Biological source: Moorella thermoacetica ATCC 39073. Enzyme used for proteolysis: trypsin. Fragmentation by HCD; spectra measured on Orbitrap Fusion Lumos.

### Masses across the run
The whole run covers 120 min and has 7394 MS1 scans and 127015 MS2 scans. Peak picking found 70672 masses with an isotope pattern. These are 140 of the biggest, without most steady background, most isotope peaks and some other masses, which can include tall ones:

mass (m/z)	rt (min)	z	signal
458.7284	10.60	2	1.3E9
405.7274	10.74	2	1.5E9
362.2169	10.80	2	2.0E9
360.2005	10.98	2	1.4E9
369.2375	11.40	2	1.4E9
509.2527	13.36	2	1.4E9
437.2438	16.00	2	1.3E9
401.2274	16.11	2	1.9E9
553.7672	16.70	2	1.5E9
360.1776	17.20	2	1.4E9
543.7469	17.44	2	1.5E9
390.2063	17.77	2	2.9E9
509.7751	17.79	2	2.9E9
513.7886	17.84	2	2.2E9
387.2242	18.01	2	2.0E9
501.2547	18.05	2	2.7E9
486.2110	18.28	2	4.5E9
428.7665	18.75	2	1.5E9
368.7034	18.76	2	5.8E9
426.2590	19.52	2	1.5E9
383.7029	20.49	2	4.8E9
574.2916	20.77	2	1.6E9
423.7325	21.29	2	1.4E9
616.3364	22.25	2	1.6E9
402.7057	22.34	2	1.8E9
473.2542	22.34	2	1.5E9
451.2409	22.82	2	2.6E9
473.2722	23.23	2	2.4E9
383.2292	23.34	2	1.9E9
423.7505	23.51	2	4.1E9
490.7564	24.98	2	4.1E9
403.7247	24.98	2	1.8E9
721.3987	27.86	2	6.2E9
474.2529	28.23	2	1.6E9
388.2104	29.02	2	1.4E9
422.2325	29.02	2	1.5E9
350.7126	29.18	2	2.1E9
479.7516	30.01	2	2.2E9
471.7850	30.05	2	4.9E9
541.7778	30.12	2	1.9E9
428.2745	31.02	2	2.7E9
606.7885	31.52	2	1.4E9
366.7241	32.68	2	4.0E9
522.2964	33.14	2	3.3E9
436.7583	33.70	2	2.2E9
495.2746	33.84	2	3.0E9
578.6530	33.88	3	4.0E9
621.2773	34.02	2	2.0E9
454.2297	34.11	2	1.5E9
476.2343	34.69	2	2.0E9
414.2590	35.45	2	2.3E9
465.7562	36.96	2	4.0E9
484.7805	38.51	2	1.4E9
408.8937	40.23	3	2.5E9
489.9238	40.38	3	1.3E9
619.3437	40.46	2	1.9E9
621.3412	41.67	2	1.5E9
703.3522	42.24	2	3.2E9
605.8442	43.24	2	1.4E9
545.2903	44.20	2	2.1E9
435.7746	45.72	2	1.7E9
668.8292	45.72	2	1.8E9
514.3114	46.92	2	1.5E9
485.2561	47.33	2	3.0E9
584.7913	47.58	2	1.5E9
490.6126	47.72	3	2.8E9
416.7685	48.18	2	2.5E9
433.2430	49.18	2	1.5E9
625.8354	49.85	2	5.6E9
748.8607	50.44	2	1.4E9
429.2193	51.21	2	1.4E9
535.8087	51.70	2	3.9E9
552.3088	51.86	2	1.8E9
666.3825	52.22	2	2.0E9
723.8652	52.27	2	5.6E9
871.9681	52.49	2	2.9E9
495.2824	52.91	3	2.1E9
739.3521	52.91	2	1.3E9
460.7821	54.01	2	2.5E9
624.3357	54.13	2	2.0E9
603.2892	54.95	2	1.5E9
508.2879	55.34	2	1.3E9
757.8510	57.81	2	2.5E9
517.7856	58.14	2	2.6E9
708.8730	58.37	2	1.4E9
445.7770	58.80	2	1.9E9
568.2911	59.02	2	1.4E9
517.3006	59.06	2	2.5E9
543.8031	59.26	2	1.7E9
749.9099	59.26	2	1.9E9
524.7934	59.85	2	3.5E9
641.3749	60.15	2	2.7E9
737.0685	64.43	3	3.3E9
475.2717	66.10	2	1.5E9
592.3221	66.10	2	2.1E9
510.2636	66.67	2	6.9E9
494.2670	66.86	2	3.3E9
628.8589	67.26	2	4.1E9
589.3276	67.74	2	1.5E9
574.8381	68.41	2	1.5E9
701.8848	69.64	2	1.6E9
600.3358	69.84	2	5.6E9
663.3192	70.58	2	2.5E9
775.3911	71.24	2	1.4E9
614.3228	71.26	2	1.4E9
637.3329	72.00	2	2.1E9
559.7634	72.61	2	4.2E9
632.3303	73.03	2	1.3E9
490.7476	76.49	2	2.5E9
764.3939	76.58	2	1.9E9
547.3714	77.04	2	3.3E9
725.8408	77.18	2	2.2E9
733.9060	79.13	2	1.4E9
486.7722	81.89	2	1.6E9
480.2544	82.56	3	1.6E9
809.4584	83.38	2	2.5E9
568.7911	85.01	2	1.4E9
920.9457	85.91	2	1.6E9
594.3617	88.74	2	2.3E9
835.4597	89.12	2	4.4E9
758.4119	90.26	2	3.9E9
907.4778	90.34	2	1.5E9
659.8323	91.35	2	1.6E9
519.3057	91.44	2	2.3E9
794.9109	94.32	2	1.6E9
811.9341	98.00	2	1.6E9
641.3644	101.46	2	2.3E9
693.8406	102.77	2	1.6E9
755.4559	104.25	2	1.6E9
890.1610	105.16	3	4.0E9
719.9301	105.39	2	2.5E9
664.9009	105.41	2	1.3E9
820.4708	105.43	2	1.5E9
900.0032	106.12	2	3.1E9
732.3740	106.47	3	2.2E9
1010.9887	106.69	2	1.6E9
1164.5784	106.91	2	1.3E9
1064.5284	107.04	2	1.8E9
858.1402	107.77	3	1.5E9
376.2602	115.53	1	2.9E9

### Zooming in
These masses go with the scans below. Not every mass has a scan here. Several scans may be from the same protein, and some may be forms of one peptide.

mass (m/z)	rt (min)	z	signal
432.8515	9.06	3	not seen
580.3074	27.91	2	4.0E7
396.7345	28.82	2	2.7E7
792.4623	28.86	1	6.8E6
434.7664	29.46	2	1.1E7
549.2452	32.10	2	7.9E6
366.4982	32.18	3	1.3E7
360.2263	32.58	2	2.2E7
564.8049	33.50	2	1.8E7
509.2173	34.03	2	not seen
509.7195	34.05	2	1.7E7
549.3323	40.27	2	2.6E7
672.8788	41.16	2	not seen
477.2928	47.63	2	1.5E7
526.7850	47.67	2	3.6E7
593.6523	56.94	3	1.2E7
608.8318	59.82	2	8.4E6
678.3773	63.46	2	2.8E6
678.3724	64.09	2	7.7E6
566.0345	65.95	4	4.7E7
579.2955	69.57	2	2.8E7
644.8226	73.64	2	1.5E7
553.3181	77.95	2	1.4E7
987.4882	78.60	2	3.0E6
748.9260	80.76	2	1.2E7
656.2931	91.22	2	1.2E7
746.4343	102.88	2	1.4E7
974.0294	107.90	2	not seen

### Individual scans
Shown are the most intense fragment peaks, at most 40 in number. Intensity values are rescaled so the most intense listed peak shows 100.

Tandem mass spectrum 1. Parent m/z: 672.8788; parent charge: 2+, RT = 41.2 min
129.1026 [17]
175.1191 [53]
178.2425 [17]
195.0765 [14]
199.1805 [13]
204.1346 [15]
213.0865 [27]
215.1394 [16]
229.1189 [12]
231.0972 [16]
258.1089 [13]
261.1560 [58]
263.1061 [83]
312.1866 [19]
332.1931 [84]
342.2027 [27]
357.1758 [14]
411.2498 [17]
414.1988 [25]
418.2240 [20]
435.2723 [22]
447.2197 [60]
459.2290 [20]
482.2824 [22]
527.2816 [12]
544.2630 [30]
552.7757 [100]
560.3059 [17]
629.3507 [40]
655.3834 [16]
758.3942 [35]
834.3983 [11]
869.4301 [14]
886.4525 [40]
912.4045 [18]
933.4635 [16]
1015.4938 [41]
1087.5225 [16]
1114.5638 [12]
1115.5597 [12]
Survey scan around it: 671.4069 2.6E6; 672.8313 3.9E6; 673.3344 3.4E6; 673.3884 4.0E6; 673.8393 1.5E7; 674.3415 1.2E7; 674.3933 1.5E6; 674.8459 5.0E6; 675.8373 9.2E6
Assignment: KGIIVDIENTSR (prob. 90%)
Protein: Cell division protein FtsA (ftsA, Q2RK73)
Ion assignments:
y1 175.12
y4-H2O 459.23
y7 834.40
y8 933.46

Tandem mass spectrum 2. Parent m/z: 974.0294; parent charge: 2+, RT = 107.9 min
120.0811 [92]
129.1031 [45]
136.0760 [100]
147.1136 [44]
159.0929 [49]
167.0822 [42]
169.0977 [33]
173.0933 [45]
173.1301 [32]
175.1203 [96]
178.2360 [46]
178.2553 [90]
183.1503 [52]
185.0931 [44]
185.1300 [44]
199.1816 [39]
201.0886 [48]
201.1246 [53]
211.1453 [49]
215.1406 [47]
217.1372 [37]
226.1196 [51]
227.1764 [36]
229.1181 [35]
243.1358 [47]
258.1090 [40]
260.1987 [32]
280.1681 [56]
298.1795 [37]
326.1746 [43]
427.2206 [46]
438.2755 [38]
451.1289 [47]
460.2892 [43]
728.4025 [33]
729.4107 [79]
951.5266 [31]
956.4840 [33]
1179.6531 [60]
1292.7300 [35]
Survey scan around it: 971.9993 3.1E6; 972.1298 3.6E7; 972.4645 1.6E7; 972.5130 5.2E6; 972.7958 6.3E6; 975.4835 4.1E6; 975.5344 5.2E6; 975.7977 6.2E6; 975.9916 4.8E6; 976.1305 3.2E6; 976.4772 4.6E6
Assignment: VEPSLEIDLNAVLM[Oxidation]FIK (prob. 80%); VEPSLEIDLNSVLMFIK (prob. 5%); something unlisted (prob. 15%)
More than one peptide fits the precursor and some of the fragments.
Ion assignments for the first candidate:
imm F 120.08
y1-H2O 129.10
y1 147.11
a2 201.12
b2 229.12
y2 260.20
a3 298.18
b3 326.17
internal EPSL 427.22
y8 951.53
y10 1179.65
y11 1292.73

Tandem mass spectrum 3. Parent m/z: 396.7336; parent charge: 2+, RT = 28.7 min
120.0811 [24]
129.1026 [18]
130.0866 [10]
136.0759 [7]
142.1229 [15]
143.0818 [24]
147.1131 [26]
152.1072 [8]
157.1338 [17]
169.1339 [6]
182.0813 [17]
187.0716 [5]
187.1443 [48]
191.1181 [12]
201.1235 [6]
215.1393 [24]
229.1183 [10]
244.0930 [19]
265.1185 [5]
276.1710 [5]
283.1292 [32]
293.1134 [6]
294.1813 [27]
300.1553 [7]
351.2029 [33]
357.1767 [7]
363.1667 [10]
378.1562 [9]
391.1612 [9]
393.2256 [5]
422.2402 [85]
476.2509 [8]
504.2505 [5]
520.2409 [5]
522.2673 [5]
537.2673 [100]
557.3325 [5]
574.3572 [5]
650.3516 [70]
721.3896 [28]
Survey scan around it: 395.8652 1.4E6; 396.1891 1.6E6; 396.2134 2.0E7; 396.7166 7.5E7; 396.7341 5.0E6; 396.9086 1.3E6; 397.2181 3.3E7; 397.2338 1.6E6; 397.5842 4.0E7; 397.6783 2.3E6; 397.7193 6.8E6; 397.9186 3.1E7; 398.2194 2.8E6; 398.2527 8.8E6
Assignment: AFQSIVK (prob. 90%)
Protein: Uncharacterized protein (Moth_2320, Q2RG32)
Ion assignments:
imm F 120.08
y1-H2O 129.10
y1-NH3 130.09
y1 147.11
a2 191.12
y4-NH3²⁺ 215.14
y5-NH3 557.33
y5 574.36
Likely also present: AAIDAGFK [z=2] - b2 143.08, y2 294.18, y3 351.20, y4 422.24, y5 537.27, y6 650.35, y7 721.39

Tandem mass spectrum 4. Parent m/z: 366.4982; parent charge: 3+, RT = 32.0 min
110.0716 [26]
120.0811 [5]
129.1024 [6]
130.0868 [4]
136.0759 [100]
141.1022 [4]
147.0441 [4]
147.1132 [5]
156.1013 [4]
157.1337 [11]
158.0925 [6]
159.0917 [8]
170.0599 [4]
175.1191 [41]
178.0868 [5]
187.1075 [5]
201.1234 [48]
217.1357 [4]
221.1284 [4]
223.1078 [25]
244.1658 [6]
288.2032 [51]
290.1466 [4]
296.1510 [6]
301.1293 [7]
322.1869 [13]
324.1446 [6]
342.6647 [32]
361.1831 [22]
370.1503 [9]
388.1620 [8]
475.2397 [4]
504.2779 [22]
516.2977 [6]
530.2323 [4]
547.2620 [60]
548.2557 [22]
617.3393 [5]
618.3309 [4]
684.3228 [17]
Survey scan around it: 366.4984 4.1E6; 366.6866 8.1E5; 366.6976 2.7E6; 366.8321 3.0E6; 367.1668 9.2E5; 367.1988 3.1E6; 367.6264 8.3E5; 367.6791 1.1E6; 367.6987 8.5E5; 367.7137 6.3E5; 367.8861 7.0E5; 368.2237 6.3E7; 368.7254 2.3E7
Assignment: YSYHWADR (prob. 99%)
Protein: Uncharacterized protein (Moth_2320, Q2RG32)
Ion assignments:
imm H 110.07
imm Y 136.08
y1-NH3 158.09
imm W 159.09
y1 175.12
a2 223.11
y2 290.15
internal HW-CO 296.15
internal YH 301.13
internal HW 324.14
y5²⁺ 342.66
y3 361.18
internal SYH-H2O 370.15
internal SYH 388.16
y4-NH3 530.23
y4 547.26
y5 684.32

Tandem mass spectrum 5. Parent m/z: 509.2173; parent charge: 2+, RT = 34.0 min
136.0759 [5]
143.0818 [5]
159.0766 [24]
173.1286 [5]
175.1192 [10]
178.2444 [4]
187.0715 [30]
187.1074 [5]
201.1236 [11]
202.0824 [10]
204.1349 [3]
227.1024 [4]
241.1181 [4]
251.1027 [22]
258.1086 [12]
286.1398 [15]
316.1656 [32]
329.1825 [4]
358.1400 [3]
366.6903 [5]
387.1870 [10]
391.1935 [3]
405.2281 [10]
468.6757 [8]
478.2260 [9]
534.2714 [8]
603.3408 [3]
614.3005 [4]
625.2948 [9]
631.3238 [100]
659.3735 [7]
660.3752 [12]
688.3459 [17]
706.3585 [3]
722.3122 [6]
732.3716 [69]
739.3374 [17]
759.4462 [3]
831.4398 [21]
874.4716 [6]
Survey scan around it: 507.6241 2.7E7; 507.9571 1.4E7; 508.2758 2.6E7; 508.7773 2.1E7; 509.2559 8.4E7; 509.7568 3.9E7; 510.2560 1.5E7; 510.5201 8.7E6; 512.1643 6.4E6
Assignment: DYNFSSER (prob. 99%)
Protein: Uncharacterized protein (Moth_2320, Q2RG32)
Ion assignments:
imm Y 136.08
y1 175.12
a2 251.10
y3 391.19
y4 478.23
y5 625.29
y6-NH3 722.31
y6 739.34
Likely also present: DAVTPEMVR [z=2] - b2 187.07, b3 286.14, b4 387.19, y3 405.23, y4 534.27, y5 631.32, y6 732.37, y7 831.44

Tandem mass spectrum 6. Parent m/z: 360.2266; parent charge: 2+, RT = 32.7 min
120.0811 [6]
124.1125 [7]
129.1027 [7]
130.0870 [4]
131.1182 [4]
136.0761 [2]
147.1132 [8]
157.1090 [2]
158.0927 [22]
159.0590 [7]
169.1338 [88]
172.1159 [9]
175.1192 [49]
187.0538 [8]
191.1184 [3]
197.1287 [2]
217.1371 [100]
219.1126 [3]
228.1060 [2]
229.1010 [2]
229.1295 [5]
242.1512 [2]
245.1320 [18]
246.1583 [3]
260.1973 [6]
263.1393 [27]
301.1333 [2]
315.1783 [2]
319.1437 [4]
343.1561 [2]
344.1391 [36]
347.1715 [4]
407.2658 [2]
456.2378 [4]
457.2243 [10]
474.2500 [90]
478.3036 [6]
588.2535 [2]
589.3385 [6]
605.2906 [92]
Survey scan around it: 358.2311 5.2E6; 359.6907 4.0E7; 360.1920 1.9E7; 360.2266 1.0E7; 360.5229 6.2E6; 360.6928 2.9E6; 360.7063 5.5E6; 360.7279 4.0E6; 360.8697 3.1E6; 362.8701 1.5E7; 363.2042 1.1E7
Assignment: ALGAFLK (prob. 90%)
Protein: Stage II sporulation protein P (Moth_0578, Q2RKY1)
Ion assignments:
imm F 120.08
y1-H2O 129.10
y1-NH3 130.09
y1 147.11
b3 242.15
y2 260.20
y3 407.27
y4 478.30

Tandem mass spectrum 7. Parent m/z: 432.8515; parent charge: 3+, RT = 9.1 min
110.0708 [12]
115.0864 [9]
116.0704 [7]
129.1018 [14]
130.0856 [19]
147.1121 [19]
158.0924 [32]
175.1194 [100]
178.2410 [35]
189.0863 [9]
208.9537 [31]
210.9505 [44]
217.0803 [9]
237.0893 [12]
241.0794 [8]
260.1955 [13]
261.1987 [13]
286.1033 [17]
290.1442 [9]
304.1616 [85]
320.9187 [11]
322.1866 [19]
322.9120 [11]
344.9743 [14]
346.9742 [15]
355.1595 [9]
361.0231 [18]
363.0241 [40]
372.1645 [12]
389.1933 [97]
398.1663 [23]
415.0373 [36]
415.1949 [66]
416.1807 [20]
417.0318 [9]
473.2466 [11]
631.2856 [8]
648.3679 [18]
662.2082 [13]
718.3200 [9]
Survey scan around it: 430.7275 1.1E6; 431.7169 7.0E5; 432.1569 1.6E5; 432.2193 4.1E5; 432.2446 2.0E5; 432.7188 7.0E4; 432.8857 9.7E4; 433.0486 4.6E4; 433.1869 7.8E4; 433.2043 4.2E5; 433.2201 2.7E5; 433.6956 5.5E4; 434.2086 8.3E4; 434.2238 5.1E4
Assignment: none found

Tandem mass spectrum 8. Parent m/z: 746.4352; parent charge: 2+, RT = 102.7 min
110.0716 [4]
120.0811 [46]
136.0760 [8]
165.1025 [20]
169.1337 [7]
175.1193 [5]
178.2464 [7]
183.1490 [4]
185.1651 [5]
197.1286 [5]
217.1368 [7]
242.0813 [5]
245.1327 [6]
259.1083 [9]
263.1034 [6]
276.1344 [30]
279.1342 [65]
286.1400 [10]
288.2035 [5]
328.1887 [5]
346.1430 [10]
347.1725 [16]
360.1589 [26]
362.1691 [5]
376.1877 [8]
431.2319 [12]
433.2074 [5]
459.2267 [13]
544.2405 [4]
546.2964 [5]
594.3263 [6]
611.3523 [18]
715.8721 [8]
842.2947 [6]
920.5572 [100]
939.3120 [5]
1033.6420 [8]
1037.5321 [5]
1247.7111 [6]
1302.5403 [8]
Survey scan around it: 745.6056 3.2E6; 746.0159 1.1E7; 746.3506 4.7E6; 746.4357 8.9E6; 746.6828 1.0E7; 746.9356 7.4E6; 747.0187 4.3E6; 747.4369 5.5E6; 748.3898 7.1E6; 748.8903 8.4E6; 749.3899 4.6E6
Assignment: MLN[Deamidated]VLKAFQSIVK (prob. 35%); something unlisted (prob. 65%)
Protein: Uncharacterized protein (Moth_2320, Q2RG32), if the peptide is right
Ion assignments:
imm F 120.08
a2 217.14
b2 245.13
internal LN[Deamidated]V 328.19
internal AFQ 347.17
b3 360.16
a4 431.23
b4 459.23
y8 920.56
y9 1033.64

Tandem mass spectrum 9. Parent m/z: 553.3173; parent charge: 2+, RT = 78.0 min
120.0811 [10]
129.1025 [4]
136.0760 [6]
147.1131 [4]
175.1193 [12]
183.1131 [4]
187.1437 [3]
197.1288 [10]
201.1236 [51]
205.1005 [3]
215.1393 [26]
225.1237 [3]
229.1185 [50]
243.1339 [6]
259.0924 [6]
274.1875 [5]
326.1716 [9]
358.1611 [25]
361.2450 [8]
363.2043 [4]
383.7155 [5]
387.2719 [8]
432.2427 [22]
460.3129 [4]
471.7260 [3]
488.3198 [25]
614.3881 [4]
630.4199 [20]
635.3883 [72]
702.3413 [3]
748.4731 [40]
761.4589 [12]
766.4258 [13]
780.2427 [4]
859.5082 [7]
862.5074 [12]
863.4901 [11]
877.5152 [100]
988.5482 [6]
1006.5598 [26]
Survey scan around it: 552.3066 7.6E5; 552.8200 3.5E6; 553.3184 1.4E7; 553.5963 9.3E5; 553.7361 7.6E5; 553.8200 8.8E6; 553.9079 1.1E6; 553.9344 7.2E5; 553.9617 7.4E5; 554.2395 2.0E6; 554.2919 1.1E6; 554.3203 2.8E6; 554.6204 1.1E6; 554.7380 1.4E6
Assignment: VEEIFTLVR (prob. 99%)
Protein: Cell division protein FtsA (ftsA, Q2RK73)
Ion assignments:
imm F 120.08
y1 175.12
internal TL-CO 187.14
internal TL-H2O 197.13
a2 201.12
internal TL 215.14
internal EI-H2O 225.12
b2 229.12
internal EI 243.13
internal EE 259.09
y2 274.19
b3 358.16
y3 387.27
y4 488.32
y5 635.39
y6 748.47
y7-H2O 859.51
y7 877.52
y8-H2O 988.55
y8 1006.56

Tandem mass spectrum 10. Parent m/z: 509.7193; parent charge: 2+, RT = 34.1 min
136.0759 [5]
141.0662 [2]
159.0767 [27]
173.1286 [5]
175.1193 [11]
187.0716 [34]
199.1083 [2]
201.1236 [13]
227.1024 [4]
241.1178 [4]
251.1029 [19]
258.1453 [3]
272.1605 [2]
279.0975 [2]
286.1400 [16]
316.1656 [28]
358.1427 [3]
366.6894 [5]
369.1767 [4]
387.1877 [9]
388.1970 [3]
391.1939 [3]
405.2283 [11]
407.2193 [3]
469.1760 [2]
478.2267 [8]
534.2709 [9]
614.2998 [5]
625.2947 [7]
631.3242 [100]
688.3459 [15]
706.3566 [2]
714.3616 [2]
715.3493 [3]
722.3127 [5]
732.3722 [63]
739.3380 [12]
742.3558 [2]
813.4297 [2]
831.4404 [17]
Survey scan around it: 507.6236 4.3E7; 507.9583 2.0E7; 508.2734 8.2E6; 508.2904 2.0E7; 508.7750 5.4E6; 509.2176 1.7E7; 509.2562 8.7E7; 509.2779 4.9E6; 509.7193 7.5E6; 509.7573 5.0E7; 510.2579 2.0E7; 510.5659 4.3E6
Assignment: DYNFSSER with an M+1 precursor (prob. 90%)
Protein: Uncharacterized protein (Moth_2320, Q2RG32)
Ion assignments:
imm Y 136.08
y1 175.12
a2 251.10
b2 279.10
y3 391.19
y4 478.23
y5 625.29
y6-NH3 722.31
y6 739.34

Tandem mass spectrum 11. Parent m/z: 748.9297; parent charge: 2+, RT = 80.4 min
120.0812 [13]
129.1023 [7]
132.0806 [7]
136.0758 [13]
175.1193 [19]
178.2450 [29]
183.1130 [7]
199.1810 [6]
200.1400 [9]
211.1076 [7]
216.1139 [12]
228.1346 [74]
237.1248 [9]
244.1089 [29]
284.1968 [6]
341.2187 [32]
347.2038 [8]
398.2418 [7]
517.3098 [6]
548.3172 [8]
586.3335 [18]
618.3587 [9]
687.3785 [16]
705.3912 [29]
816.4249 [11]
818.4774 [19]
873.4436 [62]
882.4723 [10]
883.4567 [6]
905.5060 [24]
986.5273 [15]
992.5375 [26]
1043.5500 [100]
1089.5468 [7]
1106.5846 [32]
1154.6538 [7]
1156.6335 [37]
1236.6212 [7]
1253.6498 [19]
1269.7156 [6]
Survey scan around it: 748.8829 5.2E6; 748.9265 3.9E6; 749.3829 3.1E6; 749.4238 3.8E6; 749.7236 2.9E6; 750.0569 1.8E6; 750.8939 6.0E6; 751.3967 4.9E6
Assignment: LNIIGLGETPSGGLR (prob. 99%)
Protein: Cell division protein FtsA (ftsA, Q2RK73)
Ion assignments:
y1 175.12
a2 200.14
b2-NH3 211.11
b2 228.13
internal IIG 284.20
b3 341.22
internal NIIG 398.24
y6 586.33
y7 687.38
y8 816.42
y9 873.44
y10 986.53
y11 1043.55
y12 1156.63
y13 1269.72
Likely also present: GWFNSSLSTAVATR [z=2] - b2 244.11, y3 347.20, y5 517.31, y6 618.36, y7 705.39, y8 818.48, y9 905.51, y10 992.54, y11 1106.58, y12 1253.65

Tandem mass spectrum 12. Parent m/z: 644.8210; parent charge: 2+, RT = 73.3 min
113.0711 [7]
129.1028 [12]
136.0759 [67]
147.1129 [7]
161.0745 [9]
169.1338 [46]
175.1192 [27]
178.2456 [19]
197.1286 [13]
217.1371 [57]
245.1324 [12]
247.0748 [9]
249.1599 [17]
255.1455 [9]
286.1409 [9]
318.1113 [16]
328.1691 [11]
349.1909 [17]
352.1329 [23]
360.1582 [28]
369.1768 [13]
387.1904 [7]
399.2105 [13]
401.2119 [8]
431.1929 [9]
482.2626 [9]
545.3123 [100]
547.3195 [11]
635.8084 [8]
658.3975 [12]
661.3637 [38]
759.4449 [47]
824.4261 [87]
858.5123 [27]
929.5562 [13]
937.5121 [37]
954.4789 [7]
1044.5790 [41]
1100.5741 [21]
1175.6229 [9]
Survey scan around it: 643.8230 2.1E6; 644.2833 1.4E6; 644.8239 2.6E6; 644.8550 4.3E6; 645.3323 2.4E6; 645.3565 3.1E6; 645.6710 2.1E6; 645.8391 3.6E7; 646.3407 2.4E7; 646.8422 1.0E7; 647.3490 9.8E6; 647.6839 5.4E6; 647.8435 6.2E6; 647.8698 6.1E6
Assignment: GMYLYNTLTGR (prob. 99%)
Protein: Cysteine--tRNA ligase (cysS, A0A1J5JM03, Neomoorella thermoacetica)
Ion assignments:
imm Y 136.08
a2 161.07
y1 175.12
b3 352.13
y5 547.32
y6 661.36
y7 824.43
y8 937.51
y9 1100.57
Likely also present: IMDAVTIPVMAK [z=2] - y1 147.11, b2 245.13, y3 349.19, b3 360.16, b4 431.19, y5 545.31, y6 658.40, y7 759.44, y8 858.51, y9 929.56, y10 1044.58, y11 1175.62

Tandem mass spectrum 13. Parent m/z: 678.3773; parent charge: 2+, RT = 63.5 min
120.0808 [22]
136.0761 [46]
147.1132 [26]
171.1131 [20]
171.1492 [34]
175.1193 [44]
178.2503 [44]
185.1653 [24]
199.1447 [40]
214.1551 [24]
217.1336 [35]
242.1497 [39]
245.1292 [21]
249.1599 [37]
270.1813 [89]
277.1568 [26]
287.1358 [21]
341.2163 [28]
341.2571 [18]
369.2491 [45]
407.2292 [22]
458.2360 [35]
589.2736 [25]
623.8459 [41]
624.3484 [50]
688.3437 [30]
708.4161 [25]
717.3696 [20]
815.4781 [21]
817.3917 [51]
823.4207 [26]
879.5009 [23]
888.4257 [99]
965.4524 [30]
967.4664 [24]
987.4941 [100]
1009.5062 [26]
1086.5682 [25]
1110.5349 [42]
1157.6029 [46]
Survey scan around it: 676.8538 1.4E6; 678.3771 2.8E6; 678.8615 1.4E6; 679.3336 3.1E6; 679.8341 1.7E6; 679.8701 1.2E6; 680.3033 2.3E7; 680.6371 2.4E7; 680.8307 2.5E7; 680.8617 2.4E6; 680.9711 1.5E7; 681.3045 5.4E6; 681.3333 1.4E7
Assignment: VVAVVAEVMPEGR (prob. 90%)
Protein: Cell division protein FtsA (ftsA, Q2RK73)
Ion assignments:
internal VA 171.11
a2 171.15
y1 175.12
b2 199.14
b3 270.18
internal AVVA 341.22
a4 341.26
b4 369.25
y4 458.24
y5 589.27
y6 688.34
y7 817.39
y8 888.43
y9 987.49
y10 1086.57
y11 1157.60

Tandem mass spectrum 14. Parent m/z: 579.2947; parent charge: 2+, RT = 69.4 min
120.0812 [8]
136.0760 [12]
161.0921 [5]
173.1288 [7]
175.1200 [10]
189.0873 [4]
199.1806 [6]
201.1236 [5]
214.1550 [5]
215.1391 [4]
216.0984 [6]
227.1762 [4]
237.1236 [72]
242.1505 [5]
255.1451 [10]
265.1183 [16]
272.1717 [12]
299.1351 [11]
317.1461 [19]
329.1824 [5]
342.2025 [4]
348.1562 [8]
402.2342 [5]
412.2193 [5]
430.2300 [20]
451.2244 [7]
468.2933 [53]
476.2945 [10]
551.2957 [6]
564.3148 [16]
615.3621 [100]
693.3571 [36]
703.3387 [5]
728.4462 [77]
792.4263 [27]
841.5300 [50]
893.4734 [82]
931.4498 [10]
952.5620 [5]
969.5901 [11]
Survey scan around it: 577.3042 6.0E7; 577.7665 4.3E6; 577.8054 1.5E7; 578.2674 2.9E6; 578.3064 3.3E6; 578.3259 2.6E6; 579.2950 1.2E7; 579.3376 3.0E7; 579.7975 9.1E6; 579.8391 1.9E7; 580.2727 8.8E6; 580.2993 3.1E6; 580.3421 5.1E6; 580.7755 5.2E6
Assignment: TYTVELFER (prob. 99%)
Protein: Uncharacterized protein (Moth_2320, Q2RG32)
Ion assignments:
imm F 120.08
imm Y 136.08
y1 175.12
a2 237.12
b2 265.12
internal VEL 342.20
b3-H2O 348.16
y4 564.31
y5 693.36
y6 792.43
y7 893.47
Likely also present: TSQLIFPVPR [z=2] - b2 189.09, y2 272.17, b3 317.15, b4 430.23, y4 468.29, y5 615.36, y6 728.45, y7 841.53, y8 969.59

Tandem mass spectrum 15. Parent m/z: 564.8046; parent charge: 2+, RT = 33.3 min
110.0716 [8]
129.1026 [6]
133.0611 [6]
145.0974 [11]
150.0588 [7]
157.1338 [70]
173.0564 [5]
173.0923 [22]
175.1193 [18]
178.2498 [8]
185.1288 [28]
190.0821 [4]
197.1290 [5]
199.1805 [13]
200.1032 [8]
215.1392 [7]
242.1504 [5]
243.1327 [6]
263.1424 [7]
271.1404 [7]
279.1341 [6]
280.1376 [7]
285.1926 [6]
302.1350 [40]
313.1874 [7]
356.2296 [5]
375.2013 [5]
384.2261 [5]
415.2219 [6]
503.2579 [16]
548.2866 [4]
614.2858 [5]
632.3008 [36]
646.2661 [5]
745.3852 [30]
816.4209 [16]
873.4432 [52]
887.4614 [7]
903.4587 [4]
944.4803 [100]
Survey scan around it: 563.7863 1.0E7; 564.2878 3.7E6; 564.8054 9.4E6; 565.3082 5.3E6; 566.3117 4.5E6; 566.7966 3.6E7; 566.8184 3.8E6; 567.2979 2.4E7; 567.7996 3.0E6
Assignment: AIAGAIEQAER (prob. 99%)
Protein: Cell division protein FtsA (ftsA, Q2RK73)
Ion assignments:
a2 157.13
y1 175.12
b2 185.13
internal QA 200.10
internal IE-CO 215.14
internal IAG 242.15
internal IE 243.13
a4 285.19
b4 313.19
a5 356.23
y3 375.20
b5 384.23
y4 503.26
y5-H2O 614.29
y5 632.30
y6 745.39
y7 816.42
y8 873.44
y9 944.48

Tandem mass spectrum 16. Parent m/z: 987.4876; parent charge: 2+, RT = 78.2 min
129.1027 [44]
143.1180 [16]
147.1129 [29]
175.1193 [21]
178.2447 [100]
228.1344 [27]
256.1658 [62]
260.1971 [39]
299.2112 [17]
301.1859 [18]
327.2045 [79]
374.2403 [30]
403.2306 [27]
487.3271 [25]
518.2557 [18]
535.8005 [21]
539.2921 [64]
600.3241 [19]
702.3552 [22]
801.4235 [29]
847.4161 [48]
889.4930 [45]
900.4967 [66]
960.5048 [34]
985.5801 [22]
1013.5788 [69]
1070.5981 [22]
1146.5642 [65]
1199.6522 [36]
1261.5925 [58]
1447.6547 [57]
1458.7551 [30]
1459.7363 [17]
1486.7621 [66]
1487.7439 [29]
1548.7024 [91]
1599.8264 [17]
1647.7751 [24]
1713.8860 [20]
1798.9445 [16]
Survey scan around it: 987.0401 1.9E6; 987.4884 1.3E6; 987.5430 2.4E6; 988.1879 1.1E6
Assignment: GVVAVTGEDGEISLEDVER (prob. 99%)
Protein: Cell division protein FtsA (ftsA, Q2RK73)
Ion assignments:
a2 129.10
y1 175.12
b3 256.17
b4 327.20
y3 403.23
y4 518.26
y7 847.42
y8 960.50
y10 1146.56
y11 1261.59
y13 1447.65
y14 1548.70
y15 1647.78
Likely also present: AVRPDYVVLGEASELNLK [z=2] - y1 147.11, y2 260.20, y3 374.24, y4 487.33, b5 539.29, b6 702.36, b7 801.42, b8 900.50, b9 1013.58, b10 1070.60, b14 1486.76, b16 1713.89

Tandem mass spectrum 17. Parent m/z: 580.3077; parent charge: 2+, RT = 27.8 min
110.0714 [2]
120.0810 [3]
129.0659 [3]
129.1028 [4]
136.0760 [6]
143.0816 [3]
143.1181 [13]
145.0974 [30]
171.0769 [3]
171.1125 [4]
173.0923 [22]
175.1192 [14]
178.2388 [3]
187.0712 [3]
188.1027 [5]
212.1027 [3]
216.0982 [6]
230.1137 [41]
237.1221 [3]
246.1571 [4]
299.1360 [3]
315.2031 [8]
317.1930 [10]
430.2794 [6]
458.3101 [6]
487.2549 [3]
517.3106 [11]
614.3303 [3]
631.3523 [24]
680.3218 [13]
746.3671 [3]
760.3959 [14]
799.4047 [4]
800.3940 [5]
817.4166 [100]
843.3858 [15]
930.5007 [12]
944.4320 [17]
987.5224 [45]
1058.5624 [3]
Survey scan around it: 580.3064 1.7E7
Assignment: TGSQVLSGSPAR (prob. 40%); something unlisted (prob. 60%)
Protein: Stage II sporulation protein P (Moth_0578, Q2RKY1), if the peptide is right
Ion assignments:
y1 175.12
y2 246.16
b9-H2O 799.40
b9 817.42
y11 1058.56

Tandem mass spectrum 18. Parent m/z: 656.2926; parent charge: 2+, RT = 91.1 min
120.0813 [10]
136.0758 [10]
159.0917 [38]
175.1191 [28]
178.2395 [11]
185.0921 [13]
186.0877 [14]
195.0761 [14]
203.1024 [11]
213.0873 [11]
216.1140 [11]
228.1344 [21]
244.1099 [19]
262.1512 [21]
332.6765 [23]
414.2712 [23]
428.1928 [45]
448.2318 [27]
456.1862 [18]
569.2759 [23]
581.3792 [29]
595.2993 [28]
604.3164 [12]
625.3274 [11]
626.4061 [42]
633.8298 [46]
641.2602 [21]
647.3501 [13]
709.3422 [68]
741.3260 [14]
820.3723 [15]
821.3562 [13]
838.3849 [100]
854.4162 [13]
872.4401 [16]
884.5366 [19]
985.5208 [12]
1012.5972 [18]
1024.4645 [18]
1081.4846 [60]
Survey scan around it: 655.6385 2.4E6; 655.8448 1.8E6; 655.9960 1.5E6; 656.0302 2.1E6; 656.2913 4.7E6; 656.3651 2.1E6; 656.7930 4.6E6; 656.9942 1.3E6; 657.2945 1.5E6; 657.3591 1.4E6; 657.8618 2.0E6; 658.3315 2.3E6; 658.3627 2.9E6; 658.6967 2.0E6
Assignment: ETGWENFWSR (prob. 99%)
Protein: Cell division protein FtsA (ftsA, Q2RK73)
Ion assignments:
imm F 120.08
imm W 159.09
y1 175.12
a2 203.10
b2-H2O 213.09
internal GW-CO 216.11
internal GW 244.11
y2 262.15
y3 448.23
b4-H2O 456.19
y4 595.30
y5 709.34
y6-H2O 820.37
y6-NH3 821.36
y6 838.38
y7 1024.46
y8 1081.48

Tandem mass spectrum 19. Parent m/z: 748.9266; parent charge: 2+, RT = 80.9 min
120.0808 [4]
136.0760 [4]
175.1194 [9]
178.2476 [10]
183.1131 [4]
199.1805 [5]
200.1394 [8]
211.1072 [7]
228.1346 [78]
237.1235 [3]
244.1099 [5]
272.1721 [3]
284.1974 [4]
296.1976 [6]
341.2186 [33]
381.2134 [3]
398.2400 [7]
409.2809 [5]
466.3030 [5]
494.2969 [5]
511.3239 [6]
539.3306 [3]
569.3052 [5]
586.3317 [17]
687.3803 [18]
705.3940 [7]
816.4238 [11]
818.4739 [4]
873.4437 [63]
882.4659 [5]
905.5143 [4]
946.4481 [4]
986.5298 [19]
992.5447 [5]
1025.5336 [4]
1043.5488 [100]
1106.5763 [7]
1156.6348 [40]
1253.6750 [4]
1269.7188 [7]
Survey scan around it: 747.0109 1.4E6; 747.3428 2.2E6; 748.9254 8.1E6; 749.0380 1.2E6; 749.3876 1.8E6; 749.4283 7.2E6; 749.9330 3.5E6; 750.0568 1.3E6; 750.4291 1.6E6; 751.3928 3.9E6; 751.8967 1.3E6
Same precursor as scan 11. The peaks in common include that scan's y6, y7, y8, y9, y10, y11, y12 and y13.
Assignment: LNIIGLGETPSGGLR (prob. 99%)
Protein: Cell division protein FtsA (ftsA, Q2RK73)
Ion assignments:
y1 175.12
a2 200.14
b2-NH3 211.11
b2 228.13
internal IIG 284.20
b3 341.22
internal NIIG 398.24
b5-NH3 494.30
b5 511.32
y6-NH3 569.31
y6 586.33
y7 687.38
y8 816.42
y9 873.44
y10 986.53
y11-H2O 1025.53
y11 1043.55
y12 1156.63
y13 1269.72
Likely also present: GWFNSSLSTAVATR [z=2] - b2 244.11, y7 705.39, y8 818.47, y10 992.54, y11 1106.58

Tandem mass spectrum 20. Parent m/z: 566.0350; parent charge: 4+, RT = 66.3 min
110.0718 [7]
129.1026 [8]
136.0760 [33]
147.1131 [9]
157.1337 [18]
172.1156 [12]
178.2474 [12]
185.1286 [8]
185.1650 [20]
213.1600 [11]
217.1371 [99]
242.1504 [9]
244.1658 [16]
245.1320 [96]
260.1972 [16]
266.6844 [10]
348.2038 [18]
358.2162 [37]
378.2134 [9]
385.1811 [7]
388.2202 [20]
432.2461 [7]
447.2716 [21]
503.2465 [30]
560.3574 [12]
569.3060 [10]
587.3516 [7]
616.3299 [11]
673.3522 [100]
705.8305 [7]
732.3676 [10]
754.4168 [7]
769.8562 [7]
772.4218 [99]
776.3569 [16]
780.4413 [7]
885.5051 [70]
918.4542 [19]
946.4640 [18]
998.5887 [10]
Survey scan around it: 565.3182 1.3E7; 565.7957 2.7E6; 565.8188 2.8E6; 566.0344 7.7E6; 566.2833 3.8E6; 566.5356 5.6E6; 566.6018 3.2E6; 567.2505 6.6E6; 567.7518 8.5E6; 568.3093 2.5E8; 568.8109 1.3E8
Assignment: no confident match

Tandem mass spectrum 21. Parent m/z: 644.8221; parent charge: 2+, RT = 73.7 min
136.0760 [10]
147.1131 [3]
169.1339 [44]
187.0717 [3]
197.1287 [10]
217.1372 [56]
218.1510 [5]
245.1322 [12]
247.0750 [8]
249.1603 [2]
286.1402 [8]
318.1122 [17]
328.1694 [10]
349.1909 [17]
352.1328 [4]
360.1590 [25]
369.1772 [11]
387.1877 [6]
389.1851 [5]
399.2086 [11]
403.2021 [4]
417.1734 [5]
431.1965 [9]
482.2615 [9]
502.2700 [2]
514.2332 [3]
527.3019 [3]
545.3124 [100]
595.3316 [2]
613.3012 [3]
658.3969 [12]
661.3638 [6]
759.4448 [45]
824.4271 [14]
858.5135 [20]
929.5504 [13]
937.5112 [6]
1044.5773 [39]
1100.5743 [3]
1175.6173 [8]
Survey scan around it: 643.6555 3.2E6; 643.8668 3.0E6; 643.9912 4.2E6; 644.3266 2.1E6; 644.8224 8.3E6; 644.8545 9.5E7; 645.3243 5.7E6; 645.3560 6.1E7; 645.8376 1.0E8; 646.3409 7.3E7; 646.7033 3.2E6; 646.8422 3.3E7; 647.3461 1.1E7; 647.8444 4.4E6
The same precursor as scan 12 and at about the same time. Shared peaks include that scan's b3, y6, y7, y8 and y9.
Assignment: GMYLYNTLTGR (prob. 90%)
Protein: Cysteine--tRNA ligase (cysS, A0A1J5JM03, Neomoorella thermoacetica)
Ion assignments:
imm Y 136.08
b3 352.13
y6 661.36
y7 824.43
y8 937.51
y9 1100.57
Likely also present: IMDAVTIPVMAK [z=2] - y1 147.11, y2 218.15, b2 245.13, y3 349.19, b3 360.16, b4 431.20, y5 545.31, y6 658.40, y7 759.44, y8 858.51, y9 929.55, y10 1044.58, y11 1175.62

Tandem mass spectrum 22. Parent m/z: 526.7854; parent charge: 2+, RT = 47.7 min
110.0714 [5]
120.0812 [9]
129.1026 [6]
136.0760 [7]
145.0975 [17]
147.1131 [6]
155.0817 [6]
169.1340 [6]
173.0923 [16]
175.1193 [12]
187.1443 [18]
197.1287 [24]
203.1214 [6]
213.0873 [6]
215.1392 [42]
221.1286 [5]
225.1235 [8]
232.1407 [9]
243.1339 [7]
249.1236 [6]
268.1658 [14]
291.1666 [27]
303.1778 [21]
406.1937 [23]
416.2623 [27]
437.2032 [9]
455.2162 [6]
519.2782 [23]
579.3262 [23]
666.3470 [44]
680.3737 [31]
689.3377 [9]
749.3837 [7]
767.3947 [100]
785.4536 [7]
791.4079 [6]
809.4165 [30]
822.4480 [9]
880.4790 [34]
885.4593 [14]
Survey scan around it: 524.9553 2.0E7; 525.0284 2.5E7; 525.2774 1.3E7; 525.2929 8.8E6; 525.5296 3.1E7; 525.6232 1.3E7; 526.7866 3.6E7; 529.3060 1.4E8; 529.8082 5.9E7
Assignment: ATITFIDGSK (prob. 99%)
Protein: Uncharacterized protein (Moth_2320, Q2RG32)
Ion assignments:
imm F 120.08
y1-H2O 129.10
a2 145.10
y1 147.11
b2-H2O 155.08
b2 173.09
internal TI-CO 187.14
internal TI-H2O 197.13
internal TI 215.14
internal TF-CO 221.13
internal TF 249.12
b3-H2O 268.17
y3 291.17
y4 406.19
y5 519.28
y6 666.35
y7-H2O 749.38
y7 767.39
y8 880.48
Likely also present: ELETYLAGR [z=2] - y1 175.12, y2 232.14, b2 243.13, y3 303.18, y4 416.26, y5 579.33, y6 680.37, y7 809.42

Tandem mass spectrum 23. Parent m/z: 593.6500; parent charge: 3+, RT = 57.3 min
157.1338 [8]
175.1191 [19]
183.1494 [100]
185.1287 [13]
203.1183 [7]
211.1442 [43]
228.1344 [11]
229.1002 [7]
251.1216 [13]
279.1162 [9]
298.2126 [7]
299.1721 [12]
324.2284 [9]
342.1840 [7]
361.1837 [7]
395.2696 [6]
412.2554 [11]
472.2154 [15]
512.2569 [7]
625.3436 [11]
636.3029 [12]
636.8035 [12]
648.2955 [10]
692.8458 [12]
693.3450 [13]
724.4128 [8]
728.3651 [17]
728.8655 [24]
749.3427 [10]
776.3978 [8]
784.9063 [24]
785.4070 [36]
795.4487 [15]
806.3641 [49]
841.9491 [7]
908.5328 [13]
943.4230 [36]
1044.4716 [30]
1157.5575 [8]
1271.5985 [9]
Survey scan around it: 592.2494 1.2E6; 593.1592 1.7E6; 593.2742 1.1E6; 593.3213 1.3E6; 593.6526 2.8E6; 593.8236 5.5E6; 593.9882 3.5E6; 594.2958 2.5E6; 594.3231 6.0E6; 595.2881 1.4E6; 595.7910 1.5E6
Assignment: no reliable match
Part of the spectrum fits: FMLAVLHEAR [z=2] - y1 175.12, b2 279.12, y4 512.26, y5 625.34, y6 724.41, y7 795.45, y8 908.53

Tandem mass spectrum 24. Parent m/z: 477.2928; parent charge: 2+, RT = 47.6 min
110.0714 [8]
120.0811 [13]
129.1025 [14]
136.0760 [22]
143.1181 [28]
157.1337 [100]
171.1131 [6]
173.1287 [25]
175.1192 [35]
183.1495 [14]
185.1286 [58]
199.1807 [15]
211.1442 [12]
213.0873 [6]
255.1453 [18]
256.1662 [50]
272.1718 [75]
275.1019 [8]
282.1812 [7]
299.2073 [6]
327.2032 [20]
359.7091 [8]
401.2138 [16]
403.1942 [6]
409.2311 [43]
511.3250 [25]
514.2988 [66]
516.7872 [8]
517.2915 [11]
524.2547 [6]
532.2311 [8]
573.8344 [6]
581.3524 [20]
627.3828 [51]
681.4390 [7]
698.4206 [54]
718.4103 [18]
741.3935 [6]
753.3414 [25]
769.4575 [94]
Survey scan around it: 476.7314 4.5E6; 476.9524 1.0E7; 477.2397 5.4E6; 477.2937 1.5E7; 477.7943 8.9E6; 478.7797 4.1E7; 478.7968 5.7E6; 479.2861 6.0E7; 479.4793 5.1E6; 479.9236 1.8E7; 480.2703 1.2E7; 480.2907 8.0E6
Assignment: ALAAIIEPR (prob. 99%)
Protein: Cell division protein FtsA (ftsA, Q2RK73)
Ion assignments:
a2 157.13
y1 175.12
b2 185.13
y2-NH3 255.15
b3 256.17
y2 272.17
a4 299.21
b4 327.20
y3 401.21
y4 514.30
y5 627.38
y6 698.42
y7 769.46

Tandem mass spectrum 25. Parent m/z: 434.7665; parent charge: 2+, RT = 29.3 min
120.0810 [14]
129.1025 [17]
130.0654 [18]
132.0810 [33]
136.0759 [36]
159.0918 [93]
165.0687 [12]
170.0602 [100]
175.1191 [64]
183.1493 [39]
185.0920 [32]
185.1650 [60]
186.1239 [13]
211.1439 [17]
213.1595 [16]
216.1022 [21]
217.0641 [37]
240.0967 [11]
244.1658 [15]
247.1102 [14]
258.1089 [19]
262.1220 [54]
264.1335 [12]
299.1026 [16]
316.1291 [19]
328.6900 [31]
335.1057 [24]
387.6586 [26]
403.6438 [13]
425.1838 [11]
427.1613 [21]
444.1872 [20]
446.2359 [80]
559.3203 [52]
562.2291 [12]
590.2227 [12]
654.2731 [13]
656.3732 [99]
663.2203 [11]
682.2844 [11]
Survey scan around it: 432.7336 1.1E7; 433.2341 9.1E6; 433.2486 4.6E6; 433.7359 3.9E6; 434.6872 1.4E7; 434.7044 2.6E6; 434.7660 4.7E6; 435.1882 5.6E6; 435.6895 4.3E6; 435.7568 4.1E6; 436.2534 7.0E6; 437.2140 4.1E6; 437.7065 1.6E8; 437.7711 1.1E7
Assignment: VIPLAAER (prob. 70%); something unlisted (prob. 30%)
Protein: Cell division protein FtsA (ftsA, Q2RK73), if the peptide is right
Ion assignments:
y1 175.12
a2 185.17
b2 213.16
y6²⁺ 328.69
y4 446.24
y5 559.32
y6 656.37

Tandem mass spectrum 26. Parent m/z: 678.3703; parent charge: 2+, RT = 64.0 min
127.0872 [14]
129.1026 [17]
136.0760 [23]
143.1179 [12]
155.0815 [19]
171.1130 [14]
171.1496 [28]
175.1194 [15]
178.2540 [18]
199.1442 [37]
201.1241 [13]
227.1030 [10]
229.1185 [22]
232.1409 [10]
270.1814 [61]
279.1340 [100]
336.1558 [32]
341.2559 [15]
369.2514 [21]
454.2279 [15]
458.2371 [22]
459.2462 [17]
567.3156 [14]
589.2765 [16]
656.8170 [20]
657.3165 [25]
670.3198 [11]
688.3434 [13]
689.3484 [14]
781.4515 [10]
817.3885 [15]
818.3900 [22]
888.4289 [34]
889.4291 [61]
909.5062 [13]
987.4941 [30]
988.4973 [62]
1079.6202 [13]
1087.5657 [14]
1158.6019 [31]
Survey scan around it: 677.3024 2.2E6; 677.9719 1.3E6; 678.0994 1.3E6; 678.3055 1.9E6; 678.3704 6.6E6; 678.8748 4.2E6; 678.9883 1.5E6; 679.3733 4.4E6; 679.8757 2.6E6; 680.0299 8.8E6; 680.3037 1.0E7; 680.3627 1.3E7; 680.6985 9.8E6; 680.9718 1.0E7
The same precursor as scan 13. Shared peaks include scan 13's b4, y1, y4, y5, y6, y7, y8 and y9.
Assignment: VVAVVAEVMPEGR (prob. 99%)
Protein: Cell division protein FtsA (ftsA, Q2RK73)
Ion assignments:
a2 171.15
y1 175.12
b2 199.14
y2 232.14
b3 270.18
a4 341.26
b4 369.25
y4 458.24
y5 589.28
y6 688.34
y7 817.39
y8 888.43
y9 987.49

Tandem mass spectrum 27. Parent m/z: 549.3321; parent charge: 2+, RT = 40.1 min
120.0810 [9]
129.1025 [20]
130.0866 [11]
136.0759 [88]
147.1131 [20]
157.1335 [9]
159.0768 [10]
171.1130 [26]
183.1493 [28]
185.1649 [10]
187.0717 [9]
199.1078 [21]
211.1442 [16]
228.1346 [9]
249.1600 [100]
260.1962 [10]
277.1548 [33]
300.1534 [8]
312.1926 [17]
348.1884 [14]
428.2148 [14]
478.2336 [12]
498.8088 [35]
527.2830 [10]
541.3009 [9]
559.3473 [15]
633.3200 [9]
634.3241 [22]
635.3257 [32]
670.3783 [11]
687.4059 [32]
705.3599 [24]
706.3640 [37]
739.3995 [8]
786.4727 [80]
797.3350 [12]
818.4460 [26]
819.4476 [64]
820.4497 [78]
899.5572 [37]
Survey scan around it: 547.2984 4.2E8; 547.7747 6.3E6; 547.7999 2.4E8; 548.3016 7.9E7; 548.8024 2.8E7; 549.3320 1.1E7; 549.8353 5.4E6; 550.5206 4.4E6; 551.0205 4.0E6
Assignment: TPIVQAEVIK (prob. 99%)
Protein: Cell division protein FtsA (ftsA, Q2RK73)
Ion assignments:
y1-H2O 129.10
y1-NH3 130.09
y1 147.11
a2 171.11
b2 199.11
y2 260.20
internal AEV 300.15
b3 312.19
internal VQAE 428.21
y9²⁺ 498.81
y5 559.35
y6-NH3 670.38
y6 687.41
b7 739.40
y7 786.47
b8-H2O 820.45
y8 899.56

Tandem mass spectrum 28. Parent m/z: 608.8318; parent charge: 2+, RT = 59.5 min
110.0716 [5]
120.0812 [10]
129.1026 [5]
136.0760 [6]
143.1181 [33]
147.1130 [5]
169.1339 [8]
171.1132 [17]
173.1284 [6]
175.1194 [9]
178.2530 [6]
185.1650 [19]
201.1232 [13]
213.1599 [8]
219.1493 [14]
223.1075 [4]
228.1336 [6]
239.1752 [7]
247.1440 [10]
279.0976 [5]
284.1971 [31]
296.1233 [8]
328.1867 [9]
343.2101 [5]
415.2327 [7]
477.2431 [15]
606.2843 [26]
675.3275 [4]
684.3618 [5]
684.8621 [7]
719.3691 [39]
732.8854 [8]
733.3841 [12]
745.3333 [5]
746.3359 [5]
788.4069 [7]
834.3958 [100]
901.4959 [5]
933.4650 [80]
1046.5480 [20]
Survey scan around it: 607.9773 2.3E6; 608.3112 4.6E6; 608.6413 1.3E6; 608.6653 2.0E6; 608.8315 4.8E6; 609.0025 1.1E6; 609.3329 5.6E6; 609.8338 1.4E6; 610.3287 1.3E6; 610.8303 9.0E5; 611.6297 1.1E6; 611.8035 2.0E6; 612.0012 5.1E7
Compared with scan 1, this peptide measures about 128.09 Da lighter. Shared peaks include that scan's y1, y7 and y8.
Assignment: GIIVDIENTSR (prob. 99%)
Protein: Cell division protein FtsA (ftsA, Q2RK73)
Ion assignments:
a2 143.12
b2 171.11
y1 175.12
internal IV-CO 185.17
internal IV 213.16
b3 284.20
internal IVD 328.19
y4 477.24
y5 606.28
y6 719.37
y7 834.40
y8 933.47
y9 1046.55

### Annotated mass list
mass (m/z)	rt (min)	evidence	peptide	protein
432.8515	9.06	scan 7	unknown	-
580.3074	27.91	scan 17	TGSQVLSGSPAR (only a guess)	Stage II sporulation protein P (Q2RKY1), if the peptide is right
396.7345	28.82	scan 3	AFQSIVK	Uncharacterized protein (Q2RG32)
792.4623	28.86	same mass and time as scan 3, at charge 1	AFQSIVK	Uncharacterized protein (Q2RG32)
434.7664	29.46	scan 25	VIPLAAER (uncertain)	ftsA, if the peptide is right
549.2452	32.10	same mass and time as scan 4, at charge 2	YSYHWADR	Uncharacterized protein (Q2RG32)
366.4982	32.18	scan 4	YSYHWADR	Uncharacterized protein (Q2RG32)
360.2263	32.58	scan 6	ALGAFLK	Stage II sporulation protein P (Q2RKY1)
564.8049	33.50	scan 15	AIAGAIEQAER	ftsA
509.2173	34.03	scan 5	DYNFSSER	Uncharacterized protein (Q2RG32)
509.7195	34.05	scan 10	DYNFSSER with an M+1 precursor	Uncharacterized protein (Q2RG32)
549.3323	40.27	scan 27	TPIVQAEVIK	ftsA
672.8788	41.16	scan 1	KGIIVDIENTSR	ftsA
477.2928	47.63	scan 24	ALAAIIEPR	ftsA
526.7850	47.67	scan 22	ATITFIDGSK	Uncharacterized protein (Q2RG32)
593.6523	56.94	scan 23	unknown	-
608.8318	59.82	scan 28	GIIVDIENTSR	ftsA
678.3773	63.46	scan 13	VVAVVAEVMPEGR	ftsA
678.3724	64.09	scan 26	VVAVVAEVMPEGR	ftsA
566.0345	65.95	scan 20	unknown	-
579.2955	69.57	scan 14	TYTVELFER	Uncharacterized protein (Q2RG32)
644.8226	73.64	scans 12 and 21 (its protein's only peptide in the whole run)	GMYLYNTLTGR	cysS (rests on one peptide)
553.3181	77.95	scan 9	VEEIFTLVR	ftsA
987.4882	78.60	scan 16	GVVAVTGEDGEISLEDVER	ftsA
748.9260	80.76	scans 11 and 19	LNIIGLGETPSGGLR	ftsA
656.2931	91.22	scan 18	ETGWENFWSR	ftsA
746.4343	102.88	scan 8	MLN[Deamidated]VLKAFQSIVK (only a guess)	Uncharacterized protein (Q2RG32), if the peptide is right
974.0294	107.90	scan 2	VEPSLEIDLNAVLM[Oxidation]FIK (uncertain)	-

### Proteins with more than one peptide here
- Scans 1, 9, 11, 13, 15, 16, 18, 19, 24, 26, 27 and 28: 10 peptides of Cell division protein FtsA (ftsA, Q2RK73). These scans cover residues 17-67, 92-110, 248-257, 291-308 and 392-401 of its 410 residues. Scan 25 may belong here too.
- Scans 3, 4, 5, 10, 14 and 22: 5 peptides of Uncharacterized protein (Moth_2320, Q2RG32). These scans cover residues 9-24, 33-42, 47-54 and 56-63 of its 116 residues. Scan 8 may belong here too.